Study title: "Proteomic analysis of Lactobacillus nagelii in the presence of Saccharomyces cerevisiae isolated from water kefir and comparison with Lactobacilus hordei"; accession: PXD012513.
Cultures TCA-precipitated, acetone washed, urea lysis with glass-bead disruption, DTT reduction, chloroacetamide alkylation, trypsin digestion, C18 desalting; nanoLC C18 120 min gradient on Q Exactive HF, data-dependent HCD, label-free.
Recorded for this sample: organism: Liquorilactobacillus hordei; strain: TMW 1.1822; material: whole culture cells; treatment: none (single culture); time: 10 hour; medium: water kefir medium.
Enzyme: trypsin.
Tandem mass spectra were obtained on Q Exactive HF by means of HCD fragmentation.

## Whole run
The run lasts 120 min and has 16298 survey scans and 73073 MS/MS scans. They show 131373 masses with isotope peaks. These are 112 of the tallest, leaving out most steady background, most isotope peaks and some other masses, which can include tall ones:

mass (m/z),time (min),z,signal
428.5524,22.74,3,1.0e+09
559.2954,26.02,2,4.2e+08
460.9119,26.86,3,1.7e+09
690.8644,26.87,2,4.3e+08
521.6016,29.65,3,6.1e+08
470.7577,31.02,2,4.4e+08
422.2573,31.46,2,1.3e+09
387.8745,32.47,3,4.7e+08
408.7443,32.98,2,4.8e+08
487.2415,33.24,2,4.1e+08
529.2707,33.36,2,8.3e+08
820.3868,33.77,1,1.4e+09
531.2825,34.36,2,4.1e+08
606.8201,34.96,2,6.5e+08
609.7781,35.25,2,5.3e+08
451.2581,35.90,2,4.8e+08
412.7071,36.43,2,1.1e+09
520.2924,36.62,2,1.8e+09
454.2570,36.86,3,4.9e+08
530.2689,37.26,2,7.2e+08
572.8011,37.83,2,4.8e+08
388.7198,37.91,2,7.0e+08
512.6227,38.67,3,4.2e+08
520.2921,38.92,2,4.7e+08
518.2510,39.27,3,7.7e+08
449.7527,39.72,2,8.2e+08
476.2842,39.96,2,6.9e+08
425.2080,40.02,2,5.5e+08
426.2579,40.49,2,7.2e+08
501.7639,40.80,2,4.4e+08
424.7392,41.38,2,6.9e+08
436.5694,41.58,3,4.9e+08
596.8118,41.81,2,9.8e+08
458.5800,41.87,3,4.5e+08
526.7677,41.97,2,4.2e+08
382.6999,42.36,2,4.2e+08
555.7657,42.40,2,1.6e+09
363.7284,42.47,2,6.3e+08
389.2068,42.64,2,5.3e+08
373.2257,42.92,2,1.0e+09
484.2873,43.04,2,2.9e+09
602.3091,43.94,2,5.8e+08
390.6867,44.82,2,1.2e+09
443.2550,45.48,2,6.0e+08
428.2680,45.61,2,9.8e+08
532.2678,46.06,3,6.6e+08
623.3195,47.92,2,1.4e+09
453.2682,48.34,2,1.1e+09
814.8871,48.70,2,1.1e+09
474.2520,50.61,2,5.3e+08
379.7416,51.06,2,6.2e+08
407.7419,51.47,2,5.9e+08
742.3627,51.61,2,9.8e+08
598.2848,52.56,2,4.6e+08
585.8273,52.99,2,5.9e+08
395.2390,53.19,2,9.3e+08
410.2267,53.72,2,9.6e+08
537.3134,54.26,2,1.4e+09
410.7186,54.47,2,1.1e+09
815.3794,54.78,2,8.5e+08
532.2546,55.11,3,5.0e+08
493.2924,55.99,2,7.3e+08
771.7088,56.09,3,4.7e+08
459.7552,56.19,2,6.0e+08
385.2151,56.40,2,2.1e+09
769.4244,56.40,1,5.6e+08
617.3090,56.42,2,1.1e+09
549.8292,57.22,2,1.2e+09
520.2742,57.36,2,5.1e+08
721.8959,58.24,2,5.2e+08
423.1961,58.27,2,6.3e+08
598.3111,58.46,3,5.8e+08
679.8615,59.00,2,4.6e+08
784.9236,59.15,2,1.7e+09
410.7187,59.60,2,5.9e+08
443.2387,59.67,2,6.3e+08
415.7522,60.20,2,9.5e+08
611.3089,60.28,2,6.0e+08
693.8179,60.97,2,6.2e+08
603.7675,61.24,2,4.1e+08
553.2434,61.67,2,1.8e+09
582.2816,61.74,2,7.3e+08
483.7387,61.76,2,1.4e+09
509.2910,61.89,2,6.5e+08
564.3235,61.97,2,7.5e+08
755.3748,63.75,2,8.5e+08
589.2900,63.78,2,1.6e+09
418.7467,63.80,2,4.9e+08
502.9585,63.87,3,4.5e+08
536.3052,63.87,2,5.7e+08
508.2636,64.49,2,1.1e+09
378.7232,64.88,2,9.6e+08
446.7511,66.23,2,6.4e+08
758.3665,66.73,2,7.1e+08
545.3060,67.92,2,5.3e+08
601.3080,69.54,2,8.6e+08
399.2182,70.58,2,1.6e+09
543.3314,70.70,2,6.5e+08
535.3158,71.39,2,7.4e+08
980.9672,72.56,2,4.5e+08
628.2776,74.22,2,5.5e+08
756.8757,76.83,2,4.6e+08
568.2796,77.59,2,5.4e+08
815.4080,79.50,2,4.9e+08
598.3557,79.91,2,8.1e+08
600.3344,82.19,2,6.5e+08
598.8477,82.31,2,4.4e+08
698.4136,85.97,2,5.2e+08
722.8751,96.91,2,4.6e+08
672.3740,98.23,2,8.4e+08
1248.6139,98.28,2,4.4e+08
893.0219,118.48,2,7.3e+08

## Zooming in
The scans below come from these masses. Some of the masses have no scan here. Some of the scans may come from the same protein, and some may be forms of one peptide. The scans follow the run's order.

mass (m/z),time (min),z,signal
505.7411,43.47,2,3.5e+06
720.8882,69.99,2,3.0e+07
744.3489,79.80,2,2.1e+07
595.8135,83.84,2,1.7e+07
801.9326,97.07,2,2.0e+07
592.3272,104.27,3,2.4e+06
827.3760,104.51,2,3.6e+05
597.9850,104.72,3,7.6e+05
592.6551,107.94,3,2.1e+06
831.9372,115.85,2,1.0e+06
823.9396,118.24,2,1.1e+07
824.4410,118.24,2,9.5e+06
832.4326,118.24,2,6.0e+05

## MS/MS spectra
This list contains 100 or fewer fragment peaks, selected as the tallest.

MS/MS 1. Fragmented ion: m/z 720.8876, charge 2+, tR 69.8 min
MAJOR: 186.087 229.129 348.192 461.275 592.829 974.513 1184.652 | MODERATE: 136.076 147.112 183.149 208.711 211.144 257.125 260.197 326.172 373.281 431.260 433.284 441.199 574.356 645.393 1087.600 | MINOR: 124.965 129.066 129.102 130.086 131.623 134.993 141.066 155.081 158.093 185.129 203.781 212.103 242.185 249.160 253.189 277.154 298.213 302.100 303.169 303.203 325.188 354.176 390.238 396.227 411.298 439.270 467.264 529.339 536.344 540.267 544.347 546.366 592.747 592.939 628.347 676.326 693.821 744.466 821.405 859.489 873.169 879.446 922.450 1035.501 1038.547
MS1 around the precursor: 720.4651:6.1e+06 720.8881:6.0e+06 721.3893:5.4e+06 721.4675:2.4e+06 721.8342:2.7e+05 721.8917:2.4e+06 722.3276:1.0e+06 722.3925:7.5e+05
Identified fragments:
129.066	b2
129.102	y1-18
130.086	y1-17
147.112	y1
158.093	a3
183.149	int(PI-28)
186.087	b3
211.144	int(PI)
229.129	a4
257.125	b4
303.203	y3
326.172	int(PID)
354.176	b5
431.260	y4
439.270	a6
441.199	int(PIDD)
467.264	b6
540.267	int(PIDDV)
544.347	y5
592.829	y11(2+)
628.347	y12(2+)
645.393	y6
744.466	y7
859.489	y8
974.513	y9
1087.600	y10
1184.652	y11
ID: AGGAPIDDVTIQGVK
Chance of being right: 0.99
Protein: PTS mannose family transporter subunit IID (BSQ49_11155, A0A3S6QRF2, Liquorilactobacillus hordei)

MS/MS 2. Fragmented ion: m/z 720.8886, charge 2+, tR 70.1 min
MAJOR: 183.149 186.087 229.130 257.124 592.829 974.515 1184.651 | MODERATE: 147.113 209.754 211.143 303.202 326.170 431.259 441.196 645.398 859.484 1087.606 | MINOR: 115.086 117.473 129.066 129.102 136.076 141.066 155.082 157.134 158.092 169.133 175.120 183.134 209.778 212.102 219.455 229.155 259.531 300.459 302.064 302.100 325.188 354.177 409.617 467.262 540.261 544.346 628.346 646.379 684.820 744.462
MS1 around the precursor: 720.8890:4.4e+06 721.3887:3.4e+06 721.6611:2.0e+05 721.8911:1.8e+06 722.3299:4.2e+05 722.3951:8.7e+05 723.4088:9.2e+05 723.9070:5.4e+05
Same precursor as scan 1 and at about the same time. The peaks in common include scan 1's y6, y7, y8, y9, y10, y11, y11(2+) and y12(2+).
Identified fragments:
129.066	b2
129.102	y1-18
147.113	y1
158.092	a3
183.149	int(PI-28)
186.087	b3
211.143	int(PI)
229.130	a4
229.155	y2-17
257.124	b4
303.202	y3
326.170	int(PID)
354.177	b5
431.259	y4
441.196	int(PIDD)
467.262	b6
544.346	y5
592.829	y11(2+)
628.346	y12(2+)
645.398	y6
744.462	y7
859.484	y8
974.515	y9
1087.606	y10
1184.651	y11
ID: AGGAPIDDVTIQGVK
Chance of being right: 0.99
Protein: PTS mannose family transporter subunit IID (BSQ49_11155, A0A3S6QRF2, Liquorilactobacillus hordei)

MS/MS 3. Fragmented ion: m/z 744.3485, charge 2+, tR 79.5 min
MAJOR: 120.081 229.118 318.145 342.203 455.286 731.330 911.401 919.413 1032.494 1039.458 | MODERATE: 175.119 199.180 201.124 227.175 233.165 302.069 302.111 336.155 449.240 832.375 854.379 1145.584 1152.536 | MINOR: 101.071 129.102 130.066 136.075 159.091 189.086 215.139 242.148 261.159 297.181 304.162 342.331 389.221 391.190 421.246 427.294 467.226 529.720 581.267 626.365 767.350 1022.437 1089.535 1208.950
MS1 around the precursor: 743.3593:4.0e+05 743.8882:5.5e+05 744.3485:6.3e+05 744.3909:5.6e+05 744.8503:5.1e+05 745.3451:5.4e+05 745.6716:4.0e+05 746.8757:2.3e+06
Identified fragments:
101.071	immonium Q
120.081	immonium F
136.075	immonium Y
159.091	immonium W
175.119	y1
189.086	b2
233.165	int(FL-28)
242.148	int(LQ)
261.159	int(FL)
304.162	y2
318.145	b3-18
336.155	b3
389.221	int(FLQ)
421.246	a4
449.240	b4
467.226	y3
581.267	y4
767.350	y5
854.379	y6
911.401	y7
1022.437	y8-17
1039.458	y8
1152.536	y9
ID: STFLQGSWNYER
Chance of being right: 0.99
Protein: PTS mannose family transporter subunit IID (BSQ49_11155, A0A3S6QRF2, Liquorilactobacillus hordei)
Probable second peptide in the scan: DILIISTPQDESR, 2+, precursor 743.89. Ions: b2 229.118, b3 342.203, b4 455.286, y6 731.330, y7 832.375, y8 919.413, y9 1032.494, y10 1145.584

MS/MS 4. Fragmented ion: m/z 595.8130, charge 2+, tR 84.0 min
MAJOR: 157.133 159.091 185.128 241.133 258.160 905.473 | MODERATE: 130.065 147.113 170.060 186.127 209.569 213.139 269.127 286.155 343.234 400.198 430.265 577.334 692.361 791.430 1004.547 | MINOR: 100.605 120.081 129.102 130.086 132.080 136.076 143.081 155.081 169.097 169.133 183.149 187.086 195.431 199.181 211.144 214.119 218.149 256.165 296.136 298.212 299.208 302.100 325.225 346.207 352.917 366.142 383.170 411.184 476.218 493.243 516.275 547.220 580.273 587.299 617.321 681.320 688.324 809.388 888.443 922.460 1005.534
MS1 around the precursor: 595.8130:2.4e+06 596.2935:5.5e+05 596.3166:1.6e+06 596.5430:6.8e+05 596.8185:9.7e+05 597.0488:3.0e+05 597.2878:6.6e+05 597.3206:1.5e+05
Identified fragments:
120.081	immonium F
129.102	y1-18
130.086	y1-17
147.113	y1
159.091	immonium W
214.119	int(VN)
258.160	a2
286.155	b2
325.225	y3-18
343.234	y3
383.170	b3-17
400.198	b3
430.265	y4
577.334	y5
587.299	precursor-17(2+)
692.361	y6
791.430	y7
888.443	y8-17
905.473	y8
1004.547	y9
ID: WVNVDFSPVK
Chance of being right: 0.99
Protein: PTS mannose family transporter subunit IID (BSQ49_11155, A0A3S6QRF2, Liquorilactobacillus hordei)

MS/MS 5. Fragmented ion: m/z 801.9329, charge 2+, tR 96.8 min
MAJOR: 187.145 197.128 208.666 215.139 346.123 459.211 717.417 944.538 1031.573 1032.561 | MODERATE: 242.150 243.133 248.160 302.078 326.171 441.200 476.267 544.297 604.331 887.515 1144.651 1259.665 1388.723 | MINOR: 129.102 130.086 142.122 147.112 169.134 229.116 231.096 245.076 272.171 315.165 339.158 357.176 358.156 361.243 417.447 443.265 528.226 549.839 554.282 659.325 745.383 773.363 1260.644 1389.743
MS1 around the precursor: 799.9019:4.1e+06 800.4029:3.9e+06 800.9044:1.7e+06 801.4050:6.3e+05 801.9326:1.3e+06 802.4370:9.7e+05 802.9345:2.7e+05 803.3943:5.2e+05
Identified fragments:
129.102	y1-18
130.086	y1-17
147.112	y1
187.145	a2
197.128	b2-18
215.139	b2
229.116	int(DL)
231.096	int(TE)
242.150	int(LQ)
245.076	int(ED)
248.160	y2
315.165	int(LSGG)
326.171	b3-18
346.123	int(TED)
357.176	int(LQD)
358.156	int(EDL)
361.243	y3
441.200	b4-18
459.211	b4
476.267	y4
554.282	b5-18
604.331	y5
659.325	b6
717.417	y6
745.383	y14(2+)
773.363	b8
887.515	y8
944.538	y9
1031.573	y10
1144.651	y11
1259.665	y12
1388.723	y13
ID: ITEDLSGGILQDITK
Chance of being right: 0.99
Protein: PTS mannose family transporter subunit IID (BSQ49_11155, A0A3S6QRF2, Liquorilactobacillus hordei)

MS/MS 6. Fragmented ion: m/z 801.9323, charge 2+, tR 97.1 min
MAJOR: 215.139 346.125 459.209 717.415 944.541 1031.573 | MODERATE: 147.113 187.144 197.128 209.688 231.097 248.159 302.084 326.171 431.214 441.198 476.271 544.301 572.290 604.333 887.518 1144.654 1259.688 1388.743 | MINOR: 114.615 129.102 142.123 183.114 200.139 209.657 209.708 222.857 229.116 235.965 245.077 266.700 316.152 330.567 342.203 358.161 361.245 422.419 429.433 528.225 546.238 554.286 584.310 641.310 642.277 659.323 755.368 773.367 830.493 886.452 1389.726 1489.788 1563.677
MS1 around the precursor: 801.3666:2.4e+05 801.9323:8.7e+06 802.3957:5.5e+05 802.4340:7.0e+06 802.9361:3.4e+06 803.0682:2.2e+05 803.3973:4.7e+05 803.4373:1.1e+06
Same precursor as scan 5 and at about the same time. The peaks in common include scan 5's y5, y6, y8, y9, y10, y11, y12 and y13.
Identified fragments:
129.102	y1-18
147.113	y1
187.144	a2
197.128	b2-18
215.139	b2
229.116	int(DL)
231.097	int(TE)
245.077	int(ED)
248.159	y2
316.152	int(DLS)
326.171	b3-18
346.125	int(TED)
358.161	int(EDL)
361.245	y3
431.214	a4
441.198	b4-18
459.209	b4
476.271	y4
544.301	a5
554.286	b5-18
572.290	b5
604.333	y5
641.310	b6-18
659.323	b6
717.415	y6
773.367	b8
830.493	y7
886.452	b9
887.518	y8
944.541	y9
1031.573	y10
1144.654	y11
1259.688	y12
1388.743	y13
1489.788	y14
ID: ITEDLSGGILQDITK
Chance of being right: 0.99
Protein: PTS mannose family transporter subunit IID (BSQ49_11155, A0A3S6QRF2, Liquorilactobacillus hordei)

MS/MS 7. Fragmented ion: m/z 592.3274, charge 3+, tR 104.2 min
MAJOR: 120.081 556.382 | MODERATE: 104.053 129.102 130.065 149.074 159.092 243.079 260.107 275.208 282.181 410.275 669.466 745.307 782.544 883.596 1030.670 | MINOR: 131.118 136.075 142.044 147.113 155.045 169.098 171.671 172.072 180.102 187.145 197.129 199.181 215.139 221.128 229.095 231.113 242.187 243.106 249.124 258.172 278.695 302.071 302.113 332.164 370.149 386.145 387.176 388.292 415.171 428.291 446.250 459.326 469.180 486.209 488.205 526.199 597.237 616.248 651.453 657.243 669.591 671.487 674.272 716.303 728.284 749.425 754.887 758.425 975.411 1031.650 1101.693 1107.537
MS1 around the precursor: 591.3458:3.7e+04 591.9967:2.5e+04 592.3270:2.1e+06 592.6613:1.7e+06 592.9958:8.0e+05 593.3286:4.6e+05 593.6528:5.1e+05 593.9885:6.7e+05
Identified fragments:
104.053	immonium M
120.081	immonium F
129.102	y1-18
147.113	y1
159.092	immonium W
169.098	int(PA)
172.072	int(NG)
187.145	int(TL-28)
197.129	int(TL-18)
215.139	int(TL)
221.128	int(FT-28)
229.095	int(NGG)
231.113	int(FT-18)
242.187	int(LK)
243.079	b2-17
249.124	int(FT)
260.107	b2
275.208	y2
278.695	y5(2+)
282.181	int(IPA)
388.292	y3
410.275	int(PALK)
415.171	int(NGGW)
459.326	y4
556.382	y5
657.243	b6-17
669.466	y6
674.272	b6
728.284	b7-17
745.307	b7
749.425	y14-18(2+)
782.544	y7
883.596	y8
975.411	b9-18
1030.670	y9
1101.693	y10
ID: MQNGGWAFTLIPALKK
Chance of being right: 0.99
Protein: PTS mannose family transporter subunit IID (BSQ49_11155, A0A3S6QRF2, Liquorilactobacillus hordei)

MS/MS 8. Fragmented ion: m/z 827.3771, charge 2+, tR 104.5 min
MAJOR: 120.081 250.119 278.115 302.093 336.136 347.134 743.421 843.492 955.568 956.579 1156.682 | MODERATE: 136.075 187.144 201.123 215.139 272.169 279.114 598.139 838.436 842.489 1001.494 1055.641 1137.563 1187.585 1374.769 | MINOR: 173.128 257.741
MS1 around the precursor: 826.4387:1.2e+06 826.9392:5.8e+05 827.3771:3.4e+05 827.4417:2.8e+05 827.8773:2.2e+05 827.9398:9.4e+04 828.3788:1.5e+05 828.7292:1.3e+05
Identified fragments:
120.081	immonium F
136.075	immonium Y
336.136	b3
838.436	y7
1001.494	y8
1187.585	y9
ID: MGFMWYTQELGYK
Chance of being right: 0.80
Protein: PTS mannose family transporter subunit IID (BSQ49_11155, A0A3S6QRF2, Liquorilactobacillus hordei), if the peptide is right

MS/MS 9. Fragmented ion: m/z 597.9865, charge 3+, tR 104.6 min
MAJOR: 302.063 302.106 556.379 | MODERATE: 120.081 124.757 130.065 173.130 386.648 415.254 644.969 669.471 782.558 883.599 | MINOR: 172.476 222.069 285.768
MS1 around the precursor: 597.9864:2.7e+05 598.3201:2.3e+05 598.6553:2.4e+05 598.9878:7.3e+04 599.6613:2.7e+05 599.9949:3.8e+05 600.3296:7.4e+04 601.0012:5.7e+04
Against scan 7, the neutral mass is about 16.98 Da heavier. Shared peaks include that scan's y5, y6, y7 and y8.
Identified fragments:
120.081	immonium F
556.379	y5
669.471	y6
782.558	y7
883.599	y8
ID: M[+15.9949]QN[+0.9840]GGWAFTLIPALKK
Chance of being right: 0.80
Protein: PTS mannose family transporter subunit IID (BSQ49_11155, A0A3S6QRF2, Liquorilactobacillus hordei), if the peptide is right

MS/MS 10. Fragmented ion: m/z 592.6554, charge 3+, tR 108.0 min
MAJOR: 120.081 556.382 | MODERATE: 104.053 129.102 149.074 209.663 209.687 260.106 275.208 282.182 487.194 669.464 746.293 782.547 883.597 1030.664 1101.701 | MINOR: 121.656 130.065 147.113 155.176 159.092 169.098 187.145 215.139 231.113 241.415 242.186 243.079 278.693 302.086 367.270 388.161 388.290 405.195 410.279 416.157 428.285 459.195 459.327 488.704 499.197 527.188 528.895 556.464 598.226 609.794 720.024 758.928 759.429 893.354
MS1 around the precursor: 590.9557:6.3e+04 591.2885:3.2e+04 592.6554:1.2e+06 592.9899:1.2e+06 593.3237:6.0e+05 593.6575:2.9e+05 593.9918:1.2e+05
Against scan 7, the neutral mass is about 0.98 Da heavier. Recurring here: that scan's y4, y5, y5(2+), y6, y7, y8, y9 and y10. Moved by the same mass: that scan's b7 to 746.293.
Identified fragments:
104.053	immonium M
120.081	immonium F
129.102	y1-18
147.113	y1
159.092	immonium W
169.098	int(PA)
187.145	int(TL-28)
215.139	int(TL)
242.186	int(LK)
243.079	b2-17
260.106	b2
275.208	y2
278.693	y5(2+)
282.182	int(IPA)
388.290	y3
405.195	int(WAF)
410.279	int(PALK)
416.157	int(N[+0.9840]GGW)
459.327	y4
556.382	y5
669.464	y6
746.293	b7
758.928	y14(2+)
759.429	y14(2+) isotope
782.547	y7
883.597	y8
893.354	b8
1030.664	y9
1101.701	y10
ID: MQN[+0.9840]GGWAFTLIPALKK
Chance of being right: 0.90
Protein: PTS mannose family transporter subunit IID (BSQ49_11155, A0A3S6QRF2, Liquorilactobacillus hordei)

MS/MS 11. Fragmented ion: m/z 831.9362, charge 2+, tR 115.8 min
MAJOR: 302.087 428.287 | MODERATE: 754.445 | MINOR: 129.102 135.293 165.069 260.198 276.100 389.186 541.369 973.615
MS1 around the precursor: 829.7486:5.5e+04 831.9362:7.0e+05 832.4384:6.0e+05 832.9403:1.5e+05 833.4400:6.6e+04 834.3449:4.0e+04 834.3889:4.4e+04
Identified fragments:
129.102	y1-18
260.198	y2
276.100	b2
428.287	y4
541.369	y5
973.615	y9
ID: M[+15.9949]QNGGWAFTLIPALK
Chance of being right: 0.90
Protein: PTS mannose family transporter subunit IID (BSQ49_11155, A0A3S6QRF2, Liquorilactobacillus hordei)

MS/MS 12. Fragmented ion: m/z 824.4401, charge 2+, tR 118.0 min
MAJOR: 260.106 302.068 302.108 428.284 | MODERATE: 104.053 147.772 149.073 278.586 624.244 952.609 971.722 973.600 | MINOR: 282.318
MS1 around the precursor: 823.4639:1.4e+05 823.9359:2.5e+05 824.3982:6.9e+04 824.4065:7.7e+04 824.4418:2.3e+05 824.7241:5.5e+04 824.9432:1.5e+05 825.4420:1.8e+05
Identified fragments:
104.053	immonium M
260.106	b2
428.284	y4
973.600	y9
ID: MQNGGWAFTLIPALK selected as M+1
Chance of being right: 0.60
Protein: PTS mannose family transporter subunit IID (BSQ49_11155, A0A3S6QRF2, Liquorilactobacillus hordei), if the peptide is right

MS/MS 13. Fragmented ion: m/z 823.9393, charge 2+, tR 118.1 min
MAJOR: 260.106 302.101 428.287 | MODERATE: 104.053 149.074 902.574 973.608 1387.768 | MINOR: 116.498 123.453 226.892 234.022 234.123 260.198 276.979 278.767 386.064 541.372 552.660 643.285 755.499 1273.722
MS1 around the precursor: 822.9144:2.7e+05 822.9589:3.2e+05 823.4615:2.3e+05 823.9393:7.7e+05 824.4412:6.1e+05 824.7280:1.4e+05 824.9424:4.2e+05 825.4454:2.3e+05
Relative to scan 11, this peptide measures about 15.99 Da lighter. Recurring here: that scan's y2, y4, y5 and y9. Shifted by that mass: scan 11's b2 to 260.106.
Identified fragments:
104.053	immonium M
260.106	b2
260.198	y2
428.287	y4
541.372	y5
755.499	y7
902.574	y8
973.608	y9
1273.722	y12
1387.768	y13
ID: MQNGGWAFTLIPALK
Chance of being right: 0.99
Protein: PTS mannose family transporter subunit IID (BSQ49_11155, A0A3S6QRF2, Liquorilactobacillus hordei)

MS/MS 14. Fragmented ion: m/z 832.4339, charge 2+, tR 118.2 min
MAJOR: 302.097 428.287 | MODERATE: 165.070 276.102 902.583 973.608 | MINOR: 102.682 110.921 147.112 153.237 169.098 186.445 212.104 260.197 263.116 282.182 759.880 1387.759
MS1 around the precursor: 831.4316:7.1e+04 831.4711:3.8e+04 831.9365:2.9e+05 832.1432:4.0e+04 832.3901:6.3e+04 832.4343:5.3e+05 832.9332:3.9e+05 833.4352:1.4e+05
Identified fragments:
147.112	y1
169.098	int(PA)
212.104	b2-64
260.197	y2
276.102	b2
282.182	int(IPA)
428.287	y4
973.608	y9
1387.759	y13
ID: M[+15.9949]QNGGWAFTLIPALK selected as M+1
Chance of being right: 0.65
Not ruled out: M[+15.9949]QN[+0.9840]GGWAFTLIPALK (prob. 0.25)
Protein: PTS mannose family transporter subunit IID (BSQ49_11155, A0A3S6QRF2, Liquorilactobacillus hordei)

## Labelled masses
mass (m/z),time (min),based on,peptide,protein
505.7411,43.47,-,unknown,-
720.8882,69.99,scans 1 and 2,AGGAPIDDVTIQGVK,PTS mannose family transporter subunit IID (A0A3S6QRF2)
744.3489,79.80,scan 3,STFLQGSWNYER,PTS mannose family transporter subunit IID (A0A3S6QRF2)
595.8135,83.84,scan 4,WVNVDFSPVK,PTS mannose family transporter subunit IID (A0A3S6QRF2)
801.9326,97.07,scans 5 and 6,ITEDLSGGILQDITK,PTS mannose family transporter subunit IID (A0A3S6QRF2)
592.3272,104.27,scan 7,MQNGGWAFTLIPALKK,PTS mannose family transporter subunit IID (A0A3S6QRF2)
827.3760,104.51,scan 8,MGFMWYTQELGYK (uncertain),"PTS mannose family transporter subunit IID (A0A3S6QRF2), if the peptide is right"
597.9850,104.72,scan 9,M[+15.9949]QN[+0.9840]GGWAFTLIPALKK (uncertain),"PTS mannose family transporter subunit IID (A0A3S6QRF2), if the peptide is right"
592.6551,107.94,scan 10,MQN[+0.9840]GGWAFTLIPALKK,PTS mannose family transporter subunit IID (A0A3S6QRF2)
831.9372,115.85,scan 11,M[+15.9949]QNGGWAFTLIPALK,PTS mannose family transporter subunit IID (A0A3S6QRF2)
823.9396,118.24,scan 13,MQNGGWAFTLIPALK,PTS mannose family transporter subunit IID (A0A3S6QRF2)
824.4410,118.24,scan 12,MQNGGWAFTLIPALK selected as M+1 (uncertain),"PTS mannose family transporter subunit IID (A0A3S6QRF2), if the peptide is right"
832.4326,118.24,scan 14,M[+15.9949]QNGGWAFTLIPALK selected as M+1 (uncertain),PTS mannose family transporter subunit IID (A0A3S6QRF2)

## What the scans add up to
- Scans 1, 2, 3, 4, 5, 6, 7, 10, 11, 13 and 14: 6 peptides of PTS mannose family transporter subunit IID (BSQ49_11155, A0A3S6QRF2, Liquorilactobacillus hordei). These scans cover residues 19-46, 87-101, 169-183 and 200-209 of its 304 residues. Scans 8, 9 and 12 may belong here too.